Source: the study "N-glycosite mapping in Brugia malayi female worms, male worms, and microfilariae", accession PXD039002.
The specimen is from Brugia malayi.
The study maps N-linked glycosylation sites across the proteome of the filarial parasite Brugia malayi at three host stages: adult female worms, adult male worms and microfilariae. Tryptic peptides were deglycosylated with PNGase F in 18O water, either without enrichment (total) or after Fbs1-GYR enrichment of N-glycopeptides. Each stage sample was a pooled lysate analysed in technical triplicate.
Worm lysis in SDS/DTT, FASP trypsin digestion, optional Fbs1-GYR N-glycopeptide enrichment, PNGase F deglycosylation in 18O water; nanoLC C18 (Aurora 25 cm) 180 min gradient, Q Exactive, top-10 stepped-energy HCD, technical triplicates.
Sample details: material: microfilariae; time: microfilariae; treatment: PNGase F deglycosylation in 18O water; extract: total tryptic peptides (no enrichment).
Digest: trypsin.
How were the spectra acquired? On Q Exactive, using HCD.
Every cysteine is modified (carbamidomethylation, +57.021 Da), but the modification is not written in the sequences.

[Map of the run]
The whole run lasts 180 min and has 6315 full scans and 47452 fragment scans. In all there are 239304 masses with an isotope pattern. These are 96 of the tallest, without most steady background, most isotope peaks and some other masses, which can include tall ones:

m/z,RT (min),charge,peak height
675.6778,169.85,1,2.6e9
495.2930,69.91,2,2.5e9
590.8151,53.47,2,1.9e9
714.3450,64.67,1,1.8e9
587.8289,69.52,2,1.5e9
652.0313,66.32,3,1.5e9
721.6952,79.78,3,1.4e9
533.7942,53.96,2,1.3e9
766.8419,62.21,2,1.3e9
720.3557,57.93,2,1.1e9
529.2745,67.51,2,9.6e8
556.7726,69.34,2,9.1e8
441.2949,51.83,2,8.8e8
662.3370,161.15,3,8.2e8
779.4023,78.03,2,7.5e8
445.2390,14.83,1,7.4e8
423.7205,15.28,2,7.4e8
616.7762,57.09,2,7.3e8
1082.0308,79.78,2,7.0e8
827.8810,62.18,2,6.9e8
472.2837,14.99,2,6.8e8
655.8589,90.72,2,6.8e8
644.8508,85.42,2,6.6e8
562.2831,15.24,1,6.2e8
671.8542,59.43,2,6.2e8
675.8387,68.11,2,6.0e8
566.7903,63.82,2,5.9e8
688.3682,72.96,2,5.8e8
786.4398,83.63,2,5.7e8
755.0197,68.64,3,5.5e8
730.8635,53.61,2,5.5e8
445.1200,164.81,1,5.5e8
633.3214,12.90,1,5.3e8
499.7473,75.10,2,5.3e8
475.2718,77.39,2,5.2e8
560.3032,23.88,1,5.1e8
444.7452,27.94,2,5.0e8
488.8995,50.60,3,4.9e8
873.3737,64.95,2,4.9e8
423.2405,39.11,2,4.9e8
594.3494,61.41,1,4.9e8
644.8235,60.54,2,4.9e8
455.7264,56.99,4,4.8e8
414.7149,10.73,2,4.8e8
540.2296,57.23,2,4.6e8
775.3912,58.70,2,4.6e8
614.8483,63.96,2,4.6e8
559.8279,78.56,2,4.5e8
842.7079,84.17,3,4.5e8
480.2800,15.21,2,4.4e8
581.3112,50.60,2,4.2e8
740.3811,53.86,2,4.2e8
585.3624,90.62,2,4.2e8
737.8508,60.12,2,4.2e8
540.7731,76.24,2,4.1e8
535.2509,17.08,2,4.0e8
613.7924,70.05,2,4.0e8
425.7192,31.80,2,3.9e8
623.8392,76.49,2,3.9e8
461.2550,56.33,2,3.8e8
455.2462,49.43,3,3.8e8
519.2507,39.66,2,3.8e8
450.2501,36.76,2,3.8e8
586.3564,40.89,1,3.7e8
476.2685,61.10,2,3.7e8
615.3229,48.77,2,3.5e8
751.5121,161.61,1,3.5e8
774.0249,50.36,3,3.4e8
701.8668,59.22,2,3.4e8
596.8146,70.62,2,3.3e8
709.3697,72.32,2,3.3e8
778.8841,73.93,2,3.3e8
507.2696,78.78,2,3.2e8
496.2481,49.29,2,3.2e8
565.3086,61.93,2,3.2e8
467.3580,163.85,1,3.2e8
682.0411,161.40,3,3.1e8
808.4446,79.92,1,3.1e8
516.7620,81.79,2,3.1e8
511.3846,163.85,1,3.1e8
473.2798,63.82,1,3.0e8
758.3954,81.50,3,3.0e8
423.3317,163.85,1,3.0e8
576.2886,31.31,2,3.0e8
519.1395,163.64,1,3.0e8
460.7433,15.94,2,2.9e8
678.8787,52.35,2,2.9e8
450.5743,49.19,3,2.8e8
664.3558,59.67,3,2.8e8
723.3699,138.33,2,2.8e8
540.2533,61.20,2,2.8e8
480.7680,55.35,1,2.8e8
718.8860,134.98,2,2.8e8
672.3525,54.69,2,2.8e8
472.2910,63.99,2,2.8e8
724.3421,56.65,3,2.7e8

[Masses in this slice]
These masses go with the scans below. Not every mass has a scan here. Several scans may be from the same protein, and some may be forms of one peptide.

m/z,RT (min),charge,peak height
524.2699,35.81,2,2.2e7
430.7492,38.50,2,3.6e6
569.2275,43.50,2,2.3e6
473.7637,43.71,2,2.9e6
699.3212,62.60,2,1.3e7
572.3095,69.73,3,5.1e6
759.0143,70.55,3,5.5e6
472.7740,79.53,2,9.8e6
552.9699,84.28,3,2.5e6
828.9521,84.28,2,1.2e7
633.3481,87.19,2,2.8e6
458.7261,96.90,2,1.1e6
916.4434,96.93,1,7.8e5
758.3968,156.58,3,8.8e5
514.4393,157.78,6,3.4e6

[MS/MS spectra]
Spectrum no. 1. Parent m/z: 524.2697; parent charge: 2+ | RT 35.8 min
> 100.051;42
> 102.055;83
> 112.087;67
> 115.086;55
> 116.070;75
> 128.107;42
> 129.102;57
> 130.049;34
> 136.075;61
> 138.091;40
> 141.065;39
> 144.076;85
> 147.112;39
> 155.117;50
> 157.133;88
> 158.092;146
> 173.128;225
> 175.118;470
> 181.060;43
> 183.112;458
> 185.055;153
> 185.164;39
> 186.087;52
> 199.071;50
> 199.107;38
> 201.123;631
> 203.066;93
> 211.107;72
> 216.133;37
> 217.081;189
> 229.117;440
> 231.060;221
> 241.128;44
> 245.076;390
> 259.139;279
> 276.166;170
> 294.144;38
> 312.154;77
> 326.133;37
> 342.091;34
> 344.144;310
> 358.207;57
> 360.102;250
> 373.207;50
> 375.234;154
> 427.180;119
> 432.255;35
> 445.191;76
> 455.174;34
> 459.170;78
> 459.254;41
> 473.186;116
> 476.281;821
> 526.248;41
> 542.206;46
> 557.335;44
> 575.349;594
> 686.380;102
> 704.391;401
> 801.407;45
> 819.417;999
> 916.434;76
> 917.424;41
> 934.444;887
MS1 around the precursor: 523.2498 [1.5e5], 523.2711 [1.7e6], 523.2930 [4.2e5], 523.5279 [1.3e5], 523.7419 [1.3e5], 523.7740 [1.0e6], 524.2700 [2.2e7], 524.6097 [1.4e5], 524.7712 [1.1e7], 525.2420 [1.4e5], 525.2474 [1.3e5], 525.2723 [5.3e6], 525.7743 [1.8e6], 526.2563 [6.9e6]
Peak annotations: 102.055 (Imm-E), 112.087 (Imm-R-17), 158.092 (y1-17), 175.118 (y1), 201.123 (a2), 203.066 (DD-28 internal), 211.107 (b2-18), 217.081 (DE-28 internal), 229.117 (b2), 231.060 (DD internal), 245.076 (DE internal), 259.139 (y2-17), 276.166 (y2), 326.133 (b3-18), 342.091 (DDE-18 internal), 344.144 (b3), 358.207 (y3-17), 360.102 (DDE internal), 375.234 (y3), 445.191 (a4), 455.174 (b4-18), 459.170 (DDEV internal), 459.254 (y4-17), 473.186 (b4), 476.281 (y4), 557.335 (y5-18), 575.349 (y5), 686.380 (y6-18), 704.391 (y6), 801.407 (y7-18), 819.417 (y7), 916.434 (y8-18), 917.424 (y8-17), 934.444 (y8)
Peptide: IDDEVTVTR (very high, 99%)
From: 60S ribosomal protein L26, putative (bma-rpl-26, A0A1I9GCN2)

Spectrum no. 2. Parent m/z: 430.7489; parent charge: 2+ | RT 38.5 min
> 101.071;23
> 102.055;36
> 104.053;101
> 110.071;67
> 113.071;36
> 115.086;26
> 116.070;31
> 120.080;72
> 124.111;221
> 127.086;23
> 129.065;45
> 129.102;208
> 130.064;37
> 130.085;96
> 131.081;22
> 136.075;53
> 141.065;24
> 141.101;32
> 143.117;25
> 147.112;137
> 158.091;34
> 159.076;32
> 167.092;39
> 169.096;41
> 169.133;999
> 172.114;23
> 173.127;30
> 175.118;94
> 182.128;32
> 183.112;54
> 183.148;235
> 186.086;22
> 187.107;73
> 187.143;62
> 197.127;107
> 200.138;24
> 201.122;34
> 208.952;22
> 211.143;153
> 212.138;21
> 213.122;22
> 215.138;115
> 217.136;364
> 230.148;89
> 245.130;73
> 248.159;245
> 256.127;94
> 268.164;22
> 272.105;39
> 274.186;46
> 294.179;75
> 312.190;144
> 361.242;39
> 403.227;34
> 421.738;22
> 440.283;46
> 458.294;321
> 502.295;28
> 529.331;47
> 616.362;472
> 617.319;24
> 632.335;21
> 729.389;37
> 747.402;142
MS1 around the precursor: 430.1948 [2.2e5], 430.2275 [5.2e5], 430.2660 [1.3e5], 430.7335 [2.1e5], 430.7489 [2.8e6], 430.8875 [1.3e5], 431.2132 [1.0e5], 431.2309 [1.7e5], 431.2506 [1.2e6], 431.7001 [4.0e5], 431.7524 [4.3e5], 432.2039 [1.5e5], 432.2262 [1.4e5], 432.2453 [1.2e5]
Peak annotations: 104.053 (Imm-M), 129.102 (y1-18), 130.085 (y1-17), 147.112 (y1), 217.136 (a2), 230.148 (y2-18), 245.130 (b2), 248.159 (y2), 256.127 (SAP internal), 294.179 (PLT-18 internal), 312.190 (PLT internal), 361.242 (y3), 421.738 (p-18^2), 440.283 (y4-18), 458.294 (y4), 529.331 (y5), 616.362 (y6), 729.389 (y7-18), 747.402 (y7)
Peptide: LMSAPLTK (very high, 99%)
From: 60S ribosomal protein L26, putative (bma-rpl-26, A0A1I9GCN2)

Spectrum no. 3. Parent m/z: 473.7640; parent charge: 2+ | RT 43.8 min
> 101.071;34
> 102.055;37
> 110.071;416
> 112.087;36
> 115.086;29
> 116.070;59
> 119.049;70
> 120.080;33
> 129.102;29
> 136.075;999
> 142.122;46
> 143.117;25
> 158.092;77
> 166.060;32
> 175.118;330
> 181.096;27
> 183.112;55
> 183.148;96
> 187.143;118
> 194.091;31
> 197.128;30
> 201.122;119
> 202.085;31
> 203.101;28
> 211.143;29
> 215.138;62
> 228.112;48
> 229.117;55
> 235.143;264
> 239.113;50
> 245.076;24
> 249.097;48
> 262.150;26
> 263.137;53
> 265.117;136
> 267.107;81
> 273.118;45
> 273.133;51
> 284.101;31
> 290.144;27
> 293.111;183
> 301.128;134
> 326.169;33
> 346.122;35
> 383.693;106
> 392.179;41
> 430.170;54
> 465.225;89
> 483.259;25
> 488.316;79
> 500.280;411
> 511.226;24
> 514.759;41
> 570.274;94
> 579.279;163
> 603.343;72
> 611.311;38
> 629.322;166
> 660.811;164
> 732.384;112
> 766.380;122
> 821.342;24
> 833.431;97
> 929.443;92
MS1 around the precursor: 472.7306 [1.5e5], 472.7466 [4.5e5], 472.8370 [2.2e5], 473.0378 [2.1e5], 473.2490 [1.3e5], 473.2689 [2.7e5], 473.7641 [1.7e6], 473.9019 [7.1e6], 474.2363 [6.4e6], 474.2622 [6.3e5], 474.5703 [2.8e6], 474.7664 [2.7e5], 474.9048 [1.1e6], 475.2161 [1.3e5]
Peak annotations: 102.055 (Imm-E), 112.087 (Imm-R-17), 158.092 (y1-17), 175.118 (y1), 187.143 (a2), 197.128 (b2-18), 215.138 (b2), 262.150 (y2), 326.169 (b3-18), 488.316 (y4), 603.343 (y5), 732.384 (y6), 833.431 (y7)
Peptide: ITEDLISR (high, 95%)
From: Tryptophan--tRNA ligase, cytoplasmic (bma-wars-1, A0A0K0JR57)
Likely also present: VYEVYHEPIDR (3+), giving 263.137 (b2), 290.144 (y2), 392.179 (b3), 500.280 (y4), 629.322 (y5), 766.380 (y6), 929.443 (y7)

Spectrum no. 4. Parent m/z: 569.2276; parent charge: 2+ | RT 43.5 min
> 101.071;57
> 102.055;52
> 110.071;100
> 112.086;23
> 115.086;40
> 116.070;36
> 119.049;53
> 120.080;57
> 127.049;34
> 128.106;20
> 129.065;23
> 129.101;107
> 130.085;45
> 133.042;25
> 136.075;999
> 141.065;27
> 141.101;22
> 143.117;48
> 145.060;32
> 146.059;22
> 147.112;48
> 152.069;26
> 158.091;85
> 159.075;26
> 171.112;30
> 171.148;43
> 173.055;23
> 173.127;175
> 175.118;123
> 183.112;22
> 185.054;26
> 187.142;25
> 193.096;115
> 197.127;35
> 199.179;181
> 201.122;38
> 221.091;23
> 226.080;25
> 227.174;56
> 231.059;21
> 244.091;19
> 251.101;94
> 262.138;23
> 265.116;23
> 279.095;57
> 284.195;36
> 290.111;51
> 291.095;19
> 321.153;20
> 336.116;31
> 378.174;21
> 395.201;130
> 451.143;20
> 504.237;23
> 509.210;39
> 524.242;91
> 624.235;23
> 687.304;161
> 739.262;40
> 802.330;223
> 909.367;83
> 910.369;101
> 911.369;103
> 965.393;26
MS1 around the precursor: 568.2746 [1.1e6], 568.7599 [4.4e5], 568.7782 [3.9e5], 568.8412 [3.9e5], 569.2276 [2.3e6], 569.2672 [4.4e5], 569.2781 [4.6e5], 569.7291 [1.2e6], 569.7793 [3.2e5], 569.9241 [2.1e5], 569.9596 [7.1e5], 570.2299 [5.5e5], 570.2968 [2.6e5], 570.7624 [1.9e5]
Peak annotations: 102.055 (Imm-E), 112.086 (Imm-R-17), 136.075 (Imm-Y), 145.060 (a2), 158.091 (y1-17), 173.055 (b2), 175.118 (y1), 193.096 (GY-28 internal), 221.091 (GY internal), 251.101 (YD-28 internal), 279.095 (YD internal), 321.153 (y2-17), 336.116 (b3), 378.174 (y3-17), 395.201 (y3), 451.143 (b4), 524.242 (y4), 687.304 (y5), 802.330 (y6), 965.393 (y7)
Peptide: DGYDYEGYR (very high, 99%)
From: Bm9635, isoform a (Bma-rsp-3.1, A0A0K0JZZ0)

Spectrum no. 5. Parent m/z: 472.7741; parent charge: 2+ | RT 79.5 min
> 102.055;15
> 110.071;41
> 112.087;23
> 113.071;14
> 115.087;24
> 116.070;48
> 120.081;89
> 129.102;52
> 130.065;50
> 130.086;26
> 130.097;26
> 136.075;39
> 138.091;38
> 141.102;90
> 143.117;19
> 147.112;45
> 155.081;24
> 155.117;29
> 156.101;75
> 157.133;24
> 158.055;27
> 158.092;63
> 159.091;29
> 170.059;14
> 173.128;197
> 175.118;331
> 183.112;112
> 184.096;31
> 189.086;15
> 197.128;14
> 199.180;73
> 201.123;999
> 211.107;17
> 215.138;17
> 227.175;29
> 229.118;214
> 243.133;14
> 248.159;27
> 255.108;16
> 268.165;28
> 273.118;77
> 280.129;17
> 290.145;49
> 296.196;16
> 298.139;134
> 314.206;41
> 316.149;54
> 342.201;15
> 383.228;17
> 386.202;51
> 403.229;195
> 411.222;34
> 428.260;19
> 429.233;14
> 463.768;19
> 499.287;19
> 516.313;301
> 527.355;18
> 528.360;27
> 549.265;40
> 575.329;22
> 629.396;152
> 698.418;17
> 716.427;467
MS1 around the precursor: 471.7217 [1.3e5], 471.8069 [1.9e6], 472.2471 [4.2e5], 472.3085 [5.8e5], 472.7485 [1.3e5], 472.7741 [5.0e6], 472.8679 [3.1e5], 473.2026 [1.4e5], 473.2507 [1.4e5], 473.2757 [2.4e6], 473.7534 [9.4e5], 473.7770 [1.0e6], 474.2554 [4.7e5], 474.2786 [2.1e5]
Peak annotations: 112.087 (Imm-R-17), 158.092 (y1-17), 175.118 (y1), 199.180 (LI-28 internal), 201.123 (a2), 211.107 (b2-18), 227.175 (LI internal), 229.118 (b2), 273.118 (y2-17), 290.145 (y2), 296.196 (LSL-18 internal), 298.139 (b3-18), 314.206 (LSL internal), 316.149 (b3), 342.201 (ILD internal), 386.202 (y3-17), 403.229 (y3), 411.222 (b4-18), 429.233 (b4), 463.768 (p-18^2), 499.287 (y4-17), 516.313 (y4), 629.396 (y5), 698.418 (y6-18), 716.427 (y6)
Peptide: DLSLILDR (very high, 99%)
From: Tryptophan--tRNA ligase, cytoplasmic (bma-wars-1, A0A0K0JR57)

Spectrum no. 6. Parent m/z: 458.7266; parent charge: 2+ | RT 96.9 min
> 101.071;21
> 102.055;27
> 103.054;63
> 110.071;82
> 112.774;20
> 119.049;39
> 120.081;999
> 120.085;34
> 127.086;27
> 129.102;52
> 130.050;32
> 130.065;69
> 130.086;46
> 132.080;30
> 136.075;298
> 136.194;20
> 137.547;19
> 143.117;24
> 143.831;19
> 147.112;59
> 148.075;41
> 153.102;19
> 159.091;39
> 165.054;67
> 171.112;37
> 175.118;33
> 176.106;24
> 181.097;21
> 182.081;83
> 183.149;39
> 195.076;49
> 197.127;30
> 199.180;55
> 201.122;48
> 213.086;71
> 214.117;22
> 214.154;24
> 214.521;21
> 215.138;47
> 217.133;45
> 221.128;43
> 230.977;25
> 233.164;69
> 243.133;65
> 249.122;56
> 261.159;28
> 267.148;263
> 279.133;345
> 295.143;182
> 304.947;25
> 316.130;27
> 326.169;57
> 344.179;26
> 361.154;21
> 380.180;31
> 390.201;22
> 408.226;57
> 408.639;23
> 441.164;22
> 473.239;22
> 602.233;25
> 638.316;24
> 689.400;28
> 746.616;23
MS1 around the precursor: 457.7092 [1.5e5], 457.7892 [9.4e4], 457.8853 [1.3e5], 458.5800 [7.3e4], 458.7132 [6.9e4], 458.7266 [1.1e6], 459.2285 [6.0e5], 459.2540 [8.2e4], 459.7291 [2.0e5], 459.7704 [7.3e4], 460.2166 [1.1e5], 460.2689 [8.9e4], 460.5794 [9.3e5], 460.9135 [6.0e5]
Peak annotations: 102.055 (Imm-E), 120.081 (Imm-F), 136.075 (Imm-Y), 182.081 (y1), 215.138 (LE-28 internal), 233.164 (FL-28 internal), 243.133 (LE internal), 261.159 (FL internal), 267.148 (a2), 279.133 (y2), 295.143 (b2), 326.169 (LET-18 internal), 344.179 (LET internal), 380.180 (y3), 390.201 (FLE internal), 408.226 (b3), 638.316 (b5)
Peptide: FFLETPY (high, 95%)
From: BMA-DCAP-1 (Bma-dcap-1, A0A0K0JPX4)

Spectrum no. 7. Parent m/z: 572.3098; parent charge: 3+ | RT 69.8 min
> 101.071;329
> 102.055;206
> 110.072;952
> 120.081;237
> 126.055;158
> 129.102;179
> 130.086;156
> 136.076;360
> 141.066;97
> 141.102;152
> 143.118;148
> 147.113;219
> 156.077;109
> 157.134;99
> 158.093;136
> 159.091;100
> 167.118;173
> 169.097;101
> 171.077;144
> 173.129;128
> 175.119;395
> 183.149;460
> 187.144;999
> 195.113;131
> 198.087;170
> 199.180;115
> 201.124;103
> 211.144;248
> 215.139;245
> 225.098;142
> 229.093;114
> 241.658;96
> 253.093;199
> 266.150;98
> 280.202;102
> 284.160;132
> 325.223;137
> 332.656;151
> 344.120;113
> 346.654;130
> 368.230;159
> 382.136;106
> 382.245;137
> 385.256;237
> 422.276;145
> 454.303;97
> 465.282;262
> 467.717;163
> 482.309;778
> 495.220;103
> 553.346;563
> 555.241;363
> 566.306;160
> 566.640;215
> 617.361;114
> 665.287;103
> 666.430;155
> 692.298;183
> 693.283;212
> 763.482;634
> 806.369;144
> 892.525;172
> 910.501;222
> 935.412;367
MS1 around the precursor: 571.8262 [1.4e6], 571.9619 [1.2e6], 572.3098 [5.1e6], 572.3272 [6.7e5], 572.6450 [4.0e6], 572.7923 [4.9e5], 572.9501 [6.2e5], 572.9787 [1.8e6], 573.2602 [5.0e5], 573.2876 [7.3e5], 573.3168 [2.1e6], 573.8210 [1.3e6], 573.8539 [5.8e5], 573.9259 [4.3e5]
Peak annotations: 101.071 (a1), 102.055 (Imm-E), 110.072 (Imm-H), 141.102 (AP-28 internal), 158.093 (y1-17), 167.118 (PP-28 internal), 169.097 (AP internal), 173.129 (SL-28 internal), 175.119 (y1), 183.149 (PI-28 internal), 195.113 (PP internal), 198.087 (b2-18), 201.124 (SL internal), 211.144 (PI internal), 225.098 (DH-28 internal), 241.658 (y4^2), 253.093 (DH internal), 266.150 (APP internal), 346.654 (b6-18^2), 368.230 (y3-17), 382.136 (EDH internal), 382.245 (y7^2), 385.256 (y3), 465.282 (y4-17), 467.717 (b8-18^2), 482.309 (y4), 495.220 (LEDH internal), 553.346 (y5), 555.241 (b5-18), 566.306 (p-18^3), 566.640 (p-18^3 isotope), 666.430 (y6), 692.298 (b6-18), 693.283 (b6-17), 763.482 (y7), 806.369 (b7-17), 892.525 (y8), 935.412 (b8-17)
Peptide: QSLEDHIEPIAPPLR (very high, 99%)
From: BMA-DCAP-1 (Bma-dcap-1, A0A0K0JPX4)

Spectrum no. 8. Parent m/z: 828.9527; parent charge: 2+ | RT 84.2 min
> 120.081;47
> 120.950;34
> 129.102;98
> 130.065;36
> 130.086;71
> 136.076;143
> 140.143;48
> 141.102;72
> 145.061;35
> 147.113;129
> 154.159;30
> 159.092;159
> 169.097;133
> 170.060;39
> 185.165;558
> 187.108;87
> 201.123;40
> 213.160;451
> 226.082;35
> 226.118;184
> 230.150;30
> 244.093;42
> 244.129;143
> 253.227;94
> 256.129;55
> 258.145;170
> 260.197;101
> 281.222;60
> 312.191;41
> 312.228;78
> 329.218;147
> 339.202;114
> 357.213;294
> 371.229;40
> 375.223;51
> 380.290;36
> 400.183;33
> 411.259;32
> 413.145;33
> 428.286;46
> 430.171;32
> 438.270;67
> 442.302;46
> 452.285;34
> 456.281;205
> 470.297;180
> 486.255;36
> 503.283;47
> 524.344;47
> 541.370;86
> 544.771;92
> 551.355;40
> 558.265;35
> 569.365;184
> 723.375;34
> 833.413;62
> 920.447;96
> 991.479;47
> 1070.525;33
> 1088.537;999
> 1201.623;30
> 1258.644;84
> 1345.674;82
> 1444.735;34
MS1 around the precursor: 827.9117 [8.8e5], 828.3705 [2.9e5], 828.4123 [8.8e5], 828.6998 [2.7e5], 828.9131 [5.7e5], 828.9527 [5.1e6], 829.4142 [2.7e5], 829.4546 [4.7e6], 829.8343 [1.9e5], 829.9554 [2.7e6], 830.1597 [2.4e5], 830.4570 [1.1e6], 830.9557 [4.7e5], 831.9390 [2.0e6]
Peak annotations: 129.102 (y1-18), 130.086 (y1-17), 141.102 (PA-28 internal), 145.061 (SG internal), 147.113 (y1), 159.092 (Imm-W), 169.097 (PA internal), 185.165 (a2), 187.108 (VS internal), 213.160 (b2), 226.118 (VSG-18 internal), 244.093 (QD internal), 244.129 (VSG internal), 256.129 (PAS internal), 258.145 (SGL internal), 260.197 (y2), 312.228 (b3), 339.202 (GLPA internal), 357.213 (y3-18), 375.223 (y3), 400.183 (PASGS internal), 428.286 (a5), 430.171 (WQD internal), 438.270 (b5-18), 456.281 (b5), 486.255 (y4-17), 503.283 (y4), 541.370 (a6), 544.771 (y10^2), 551.355 (b6-18), 569.365 (b6), 833.413 (y7), 920.447 (y8), 991.479 (y9), 1070.525 (y10-18), 1088.537 (y10), 1201.623 (y11), 1258.644 (y12), 1345.674 (y13), 1444.735 (y14)
Peptide: VIVSGLPASGSWQDLK (very high, 99%)
From: Bm9635, isoform a (Bma-rsp-3.1, A0A0K0JZZ0)

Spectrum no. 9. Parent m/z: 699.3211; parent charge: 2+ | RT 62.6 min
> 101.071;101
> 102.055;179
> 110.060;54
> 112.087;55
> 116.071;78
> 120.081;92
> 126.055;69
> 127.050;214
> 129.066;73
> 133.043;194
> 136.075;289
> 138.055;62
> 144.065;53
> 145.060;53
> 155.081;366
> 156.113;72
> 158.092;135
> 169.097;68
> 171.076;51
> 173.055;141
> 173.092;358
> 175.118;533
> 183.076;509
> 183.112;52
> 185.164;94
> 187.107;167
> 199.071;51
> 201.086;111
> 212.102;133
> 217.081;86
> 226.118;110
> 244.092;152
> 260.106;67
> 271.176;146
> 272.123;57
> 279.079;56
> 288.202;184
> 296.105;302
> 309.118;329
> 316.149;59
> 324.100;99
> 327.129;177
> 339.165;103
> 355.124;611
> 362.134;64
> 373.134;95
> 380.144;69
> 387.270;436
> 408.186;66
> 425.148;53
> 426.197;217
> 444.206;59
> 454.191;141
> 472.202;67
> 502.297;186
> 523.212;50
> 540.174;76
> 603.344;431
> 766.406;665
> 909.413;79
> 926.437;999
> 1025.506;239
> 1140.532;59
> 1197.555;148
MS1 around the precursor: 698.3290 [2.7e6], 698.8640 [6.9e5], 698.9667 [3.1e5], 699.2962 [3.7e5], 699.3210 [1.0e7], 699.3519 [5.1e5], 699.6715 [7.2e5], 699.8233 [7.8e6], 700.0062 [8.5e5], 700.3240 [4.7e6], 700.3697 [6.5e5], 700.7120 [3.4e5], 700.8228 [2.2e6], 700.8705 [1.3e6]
Peak annotations: 101.071 (AG-28 internal), 102.055 (a1), 112.087 (Imm-R-17), 129.066 (AG internal), 133.043 (Imm-C(cam)), 136.075 (Imm-Y), 145.060 (GD-28 internal), 158.092 (y1-17), 173.055 (GD internal), 173.092 (a2), 175.118 (y1), 183.076 (b2-18), 199.071 (TD-18 internal), 201.086 (b2), 217.081 (TD internal), 244.092 (AGD internal), 260.106 (VC internal), 271.176 (y2-17), 272.123 (GDV internal), 288.202 (y2), 296.105 (CY-28 internal), 316.149 (TDV internal), 324.100 (CY internal), 355.124 (b4-18), 362.134 (YTD-18 internal), 373.134 (b4), 380.144 (YTD internal), 387.270 (y3), 425.148 (CYT internal), 444.206 (a5), 454.191 (b5-18), 472.202 (b5), 502.297 (y4), 540.174 (CYTD internal), 603.344 (y5), 766.406 (y6), 909.413 (y7-17), 926.437 (y7), 1025.506 (y8), 1140.532 (y9), 1197.555 (y10)
Peptide: EAGDVCYTDVLR (very high, 99%)
From: Bm9635, isoform a (Bma-rsp-3.1, A0A0K0JZZ0)

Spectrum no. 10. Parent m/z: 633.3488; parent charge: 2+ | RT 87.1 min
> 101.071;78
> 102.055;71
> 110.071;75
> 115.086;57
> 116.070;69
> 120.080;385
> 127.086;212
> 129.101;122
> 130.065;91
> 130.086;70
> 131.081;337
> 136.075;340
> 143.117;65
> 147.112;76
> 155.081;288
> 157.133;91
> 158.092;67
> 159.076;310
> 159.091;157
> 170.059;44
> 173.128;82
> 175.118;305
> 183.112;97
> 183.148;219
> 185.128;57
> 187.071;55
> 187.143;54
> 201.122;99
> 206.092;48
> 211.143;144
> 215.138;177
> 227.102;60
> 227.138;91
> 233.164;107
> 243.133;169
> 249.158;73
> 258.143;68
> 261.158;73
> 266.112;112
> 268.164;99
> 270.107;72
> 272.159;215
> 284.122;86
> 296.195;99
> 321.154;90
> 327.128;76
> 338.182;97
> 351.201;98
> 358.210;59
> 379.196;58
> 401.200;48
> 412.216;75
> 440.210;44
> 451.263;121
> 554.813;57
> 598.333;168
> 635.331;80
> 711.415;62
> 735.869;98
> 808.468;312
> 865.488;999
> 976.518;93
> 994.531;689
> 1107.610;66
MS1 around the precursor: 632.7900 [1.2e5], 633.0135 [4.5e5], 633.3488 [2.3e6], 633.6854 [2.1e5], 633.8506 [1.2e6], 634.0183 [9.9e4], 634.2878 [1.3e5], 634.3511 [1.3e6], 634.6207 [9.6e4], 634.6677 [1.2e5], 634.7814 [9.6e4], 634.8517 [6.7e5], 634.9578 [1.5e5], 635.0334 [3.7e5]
Peak annotations: 102.055 (Imm-E), 120.080 (Imm-F), 127.086 (GP-28 internal), 131.081 (a2), 136.075 (Imm-Y), 155.081 (GP internal), 157.133 (AI-28 internal), 158.092 (y1-17), 159.076 (b2), 175.118 (y1), 183.148 (PL-28 internal), 185.128 (AI internal), 187.071 (EG internal), 211.143 (PL internal), 215.138 (IE-28 internal), 233.164 (LF-28 internal), 243.133 (IE internal), 261.158 (LF internal), 266.112 (EGP-18 internal), 268.164 (GPL internal), 272.159 (b3), 284.122 (EGP internal), 321.154 (y2-17), 338.182 (y2), 358.210 (PLF internal), 401.200 (b4), 440.210 (b5-18), 451.263 (y3), 598.333 (y4), 711.415 (y5), 808.468 (y6), 865.488 (y7), 976.518 (y8-18), 994.531 (y8), 1107.610 (y9)
Peptide: SAIEGPLFLYR (very high, 99%)
From: BMA-DCAP-1 (Bma-dcap-1, A0A0K0JPX4)

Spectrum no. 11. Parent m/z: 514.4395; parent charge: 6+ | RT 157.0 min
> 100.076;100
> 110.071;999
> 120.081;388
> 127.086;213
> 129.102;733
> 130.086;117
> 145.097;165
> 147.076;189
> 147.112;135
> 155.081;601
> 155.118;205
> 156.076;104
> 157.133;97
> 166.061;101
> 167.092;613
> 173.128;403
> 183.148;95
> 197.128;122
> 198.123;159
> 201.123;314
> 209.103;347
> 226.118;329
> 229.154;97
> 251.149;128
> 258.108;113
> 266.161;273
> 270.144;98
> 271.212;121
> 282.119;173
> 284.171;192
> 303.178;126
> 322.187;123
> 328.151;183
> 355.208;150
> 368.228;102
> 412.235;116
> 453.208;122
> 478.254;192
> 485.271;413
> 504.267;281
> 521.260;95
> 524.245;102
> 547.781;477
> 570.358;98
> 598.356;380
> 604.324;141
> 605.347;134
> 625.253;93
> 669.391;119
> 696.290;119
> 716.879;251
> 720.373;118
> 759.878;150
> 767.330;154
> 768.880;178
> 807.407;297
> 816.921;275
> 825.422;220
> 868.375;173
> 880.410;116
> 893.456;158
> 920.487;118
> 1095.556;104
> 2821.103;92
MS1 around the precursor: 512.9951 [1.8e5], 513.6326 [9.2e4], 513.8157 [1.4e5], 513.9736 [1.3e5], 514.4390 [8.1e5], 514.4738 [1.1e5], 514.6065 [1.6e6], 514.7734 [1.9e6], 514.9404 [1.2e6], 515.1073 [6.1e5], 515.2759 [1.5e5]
Peak annotations: no ion series assigned
Peptide: unassigned

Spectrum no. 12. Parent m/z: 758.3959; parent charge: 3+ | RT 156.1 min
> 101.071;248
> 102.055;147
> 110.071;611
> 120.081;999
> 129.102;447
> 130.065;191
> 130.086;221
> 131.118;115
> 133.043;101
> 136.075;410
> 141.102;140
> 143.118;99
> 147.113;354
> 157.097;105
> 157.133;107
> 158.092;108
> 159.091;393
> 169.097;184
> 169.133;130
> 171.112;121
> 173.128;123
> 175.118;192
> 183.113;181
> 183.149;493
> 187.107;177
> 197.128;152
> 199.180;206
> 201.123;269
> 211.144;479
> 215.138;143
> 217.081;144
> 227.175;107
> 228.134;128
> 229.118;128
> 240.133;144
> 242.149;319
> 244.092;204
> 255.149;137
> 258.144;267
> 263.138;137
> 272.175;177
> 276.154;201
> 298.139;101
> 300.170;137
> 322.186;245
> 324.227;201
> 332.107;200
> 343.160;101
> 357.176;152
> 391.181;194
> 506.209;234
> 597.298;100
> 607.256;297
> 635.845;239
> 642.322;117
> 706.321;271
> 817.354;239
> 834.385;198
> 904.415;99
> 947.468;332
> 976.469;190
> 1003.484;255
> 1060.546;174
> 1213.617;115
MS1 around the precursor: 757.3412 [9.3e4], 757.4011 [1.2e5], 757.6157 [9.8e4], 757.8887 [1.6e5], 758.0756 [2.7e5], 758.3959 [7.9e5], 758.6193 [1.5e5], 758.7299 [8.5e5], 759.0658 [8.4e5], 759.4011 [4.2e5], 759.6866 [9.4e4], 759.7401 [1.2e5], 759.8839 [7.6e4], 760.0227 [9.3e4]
Peak annotations: 101.071 (Imm-Q), 102.055 (Imm-E), 120.081 (Imm-F), 129.102 (y1-18), 130.086 (y1-17), 147.113 (y1), 159.091 (Imm-W), 258.144 (y2-18), 272.175 (a2), 276.154 (y2), 300.170 (b2), 324.227 (PLI internal), 332.107 (TDD internal), 343.160 (QDV internal), 357.176 (LQD internal), 391.181 (y3), 506.209 (y4), 607.256 (y5), 635.845 (y11^2), 642.322 (b5), 706.321 (y6), 817.354 (y7-17), 834.385 (y7), 904.415 (b7), 947.468 (y8), 1003.484 (b8), 1060.546 (y9), 1213.617 (b10)
Peptide: WLQDVFDVPLIIQVTDDEK (very high, 99%)
From: Tryptophan--tRNA ligase, cytoplasmic (bma-wars-1, A0A0K0JR57)

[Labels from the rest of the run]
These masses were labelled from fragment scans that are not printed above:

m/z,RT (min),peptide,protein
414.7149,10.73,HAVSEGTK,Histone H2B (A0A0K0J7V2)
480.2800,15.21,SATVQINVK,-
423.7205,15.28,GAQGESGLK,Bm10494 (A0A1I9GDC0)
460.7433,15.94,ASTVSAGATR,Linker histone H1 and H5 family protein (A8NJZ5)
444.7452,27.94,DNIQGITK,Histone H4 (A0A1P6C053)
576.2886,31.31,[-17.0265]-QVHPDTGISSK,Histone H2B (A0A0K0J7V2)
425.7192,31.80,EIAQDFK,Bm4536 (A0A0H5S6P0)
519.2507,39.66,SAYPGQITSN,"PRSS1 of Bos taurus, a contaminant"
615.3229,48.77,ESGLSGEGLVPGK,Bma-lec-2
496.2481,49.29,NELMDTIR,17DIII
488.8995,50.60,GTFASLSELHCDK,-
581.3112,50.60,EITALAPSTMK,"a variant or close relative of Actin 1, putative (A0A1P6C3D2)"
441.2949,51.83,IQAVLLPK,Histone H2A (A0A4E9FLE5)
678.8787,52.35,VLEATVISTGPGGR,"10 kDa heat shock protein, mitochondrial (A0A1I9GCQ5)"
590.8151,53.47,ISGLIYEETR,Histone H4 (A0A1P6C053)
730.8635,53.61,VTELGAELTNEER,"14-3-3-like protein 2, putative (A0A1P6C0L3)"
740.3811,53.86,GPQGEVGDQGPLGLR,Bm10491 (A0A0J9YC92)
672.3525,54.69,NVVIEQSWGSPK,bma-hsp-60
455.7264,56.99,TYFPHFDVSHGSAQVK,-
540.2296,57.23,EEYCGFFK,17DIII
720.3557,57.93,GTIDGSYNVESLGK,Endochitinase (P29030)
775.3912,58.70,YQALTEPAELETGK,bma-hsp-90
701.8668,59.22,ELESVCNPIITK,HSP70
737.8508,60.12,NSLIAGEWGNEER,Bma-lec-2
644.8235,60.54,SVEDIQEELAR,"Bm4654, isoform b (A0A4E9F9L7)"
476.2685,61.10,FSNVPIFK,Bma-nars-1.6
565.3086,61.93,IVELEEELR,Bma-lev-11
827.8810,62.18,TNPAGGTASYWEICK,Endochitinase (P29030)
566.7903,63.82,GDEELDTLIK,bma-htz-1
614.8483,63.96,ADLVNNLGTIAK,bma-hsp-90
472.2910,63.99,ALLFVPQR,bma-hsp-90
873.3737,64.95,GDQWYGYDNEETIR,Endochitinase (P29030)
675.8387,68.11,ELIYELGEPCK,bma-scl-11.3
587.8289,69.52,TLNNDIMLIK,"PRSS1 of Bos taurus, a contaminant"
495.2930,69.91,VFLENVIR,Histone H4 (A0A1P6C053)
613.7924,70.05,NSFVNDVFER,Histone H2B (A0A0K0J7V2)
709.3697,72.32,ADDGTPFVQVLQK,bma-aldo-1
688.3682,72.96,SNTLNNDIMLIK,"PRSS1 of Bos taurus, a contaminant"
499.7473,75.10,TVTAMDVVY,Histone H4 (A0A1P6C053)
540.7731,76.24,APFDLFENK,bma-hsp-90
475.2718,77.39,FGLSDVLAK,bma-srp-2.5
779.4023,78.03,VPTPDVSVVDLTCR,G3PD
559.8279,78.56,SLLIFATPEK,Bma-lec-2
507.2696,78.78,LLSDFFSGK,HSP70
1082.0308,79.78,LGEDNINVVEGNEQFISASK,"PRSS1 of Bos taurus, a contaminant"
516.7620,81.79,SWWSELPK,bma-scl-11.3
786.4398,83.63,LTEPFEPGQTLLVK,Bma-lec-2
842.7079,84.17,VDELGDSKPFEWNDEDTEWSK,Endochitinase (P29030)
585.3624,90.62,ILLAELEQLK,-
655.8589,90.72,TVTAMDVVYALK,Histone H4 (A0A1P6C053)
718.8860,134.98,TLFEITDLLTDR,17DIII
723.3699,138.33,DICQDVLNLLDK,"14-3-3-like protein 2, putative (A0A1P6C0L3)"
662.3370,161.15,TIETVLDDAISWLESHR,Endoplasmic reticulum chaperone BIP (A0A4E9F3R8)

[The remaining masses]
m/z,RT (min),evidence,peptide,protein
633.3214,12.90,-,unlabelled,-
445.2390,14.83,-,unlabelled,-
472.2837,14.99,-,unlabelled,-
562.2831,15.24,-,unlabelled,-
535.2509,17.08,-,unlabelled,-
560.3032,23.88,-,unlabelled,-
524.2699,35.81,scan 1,IDDEVTVTR,bma-rpl-26
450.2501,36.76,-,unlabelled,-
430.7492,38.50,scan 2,LMSAPLTK,bma-rpl-26
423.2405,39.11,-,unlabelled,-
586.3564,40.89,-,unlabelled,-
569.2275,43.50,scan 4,DGYDYEGYR,Bma-rsp-3.1
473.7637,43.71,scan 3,ITEDLISR,bma-wars-1
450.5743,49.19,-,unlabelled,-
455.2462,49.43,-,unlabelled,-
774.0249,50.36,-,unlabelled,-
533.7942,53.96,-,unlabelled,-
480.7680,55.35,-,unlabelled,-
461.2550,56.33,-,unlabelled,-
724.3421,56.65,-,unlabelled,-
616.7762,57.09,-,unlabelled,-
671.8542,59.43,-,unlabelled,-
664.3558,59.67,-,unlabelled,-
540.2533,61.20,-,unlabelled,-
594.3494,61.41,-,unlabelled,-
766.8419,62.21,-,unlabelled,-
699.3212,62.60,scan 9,EAGDVCYTDVLR,Bma-rsp-3.1
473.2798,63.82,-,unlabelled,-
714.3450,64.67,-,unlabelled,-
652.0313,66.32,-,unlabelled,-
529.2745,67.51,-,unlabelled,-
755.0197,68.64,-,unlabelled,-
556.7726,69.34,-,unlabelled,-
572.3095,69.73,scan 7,QSLEDHIEPIAPPLR,Bma-dcap-1
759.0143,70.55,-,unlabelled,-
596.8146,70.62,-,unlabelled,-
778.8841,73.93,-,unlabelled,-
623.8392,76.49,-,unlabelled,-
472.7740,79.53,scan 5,DLSLILDR,bma-wars-1
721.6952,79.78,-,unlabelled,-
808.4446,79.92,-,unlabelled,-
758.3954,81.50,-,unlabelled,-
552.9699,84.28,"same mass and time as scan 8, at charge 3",VIVSGLPASGSWQDLK,Bma-rsp-3.1
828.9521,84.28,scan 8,VIVSGLPASGSWQDLK,Bma-rsp-3.1
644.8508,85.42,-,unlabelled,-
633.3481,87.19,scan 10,SAIEGPLFLYR,Bma-dcap-1
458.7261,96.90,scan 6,FFLETPY,Bma-dcap-1
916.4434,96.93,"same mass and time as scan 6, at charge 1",FFLETPY,Bma-dcap-1
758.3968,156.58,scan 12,WLQDVFDVPLIIQVTDDEK,bma-wars-1
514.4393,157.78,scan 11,unlabelled,-
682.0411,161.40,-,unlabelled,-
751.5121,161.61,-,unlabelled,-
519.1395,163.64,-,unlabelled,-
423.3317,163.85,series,"probably an ethoxylated polymer, one of a series with steps of C2H4O",-
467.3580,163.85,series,"probably an ethoxylated polymer, one of a series with steps of C2H4O",-
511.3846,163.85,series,"probably an ethoxylated polymer, one of a series with steps of C2H4O",-
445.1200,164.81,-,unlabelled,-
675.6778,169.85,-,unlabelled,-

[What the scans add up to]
- Scans 1 and 2: 2 peptides of 60S ribosomal protein L26, putative (bma-rpl-26, A0A1I9GCN2). These scans cover residues 29-36 and 51-59 of its 147 residues.
- Scans 3, 5 and 12: 3 peptides of Tryptophan--tRNA ligase, cytoplasmic (bma-wars-1, A0A0K0JR57). These scans cover residues 89-96, 119-126 and 159-177 of its 445 residues.
- Scans 4, 8 and 9: 3 peptides of Bm9635, isoform a (Bma-rsp-3.1, A0A0K0JZZ0). These scans cover residues 63-71, 118-133 and 138-149 of its 228 residues.
- Scans 6, 7 and 10: 3 peptides of BMA-DCAP-1 (Bma-dcap-1, A0A0K0JPX4). These scans cover residues 60-70 and 85-106 of its 339 residues.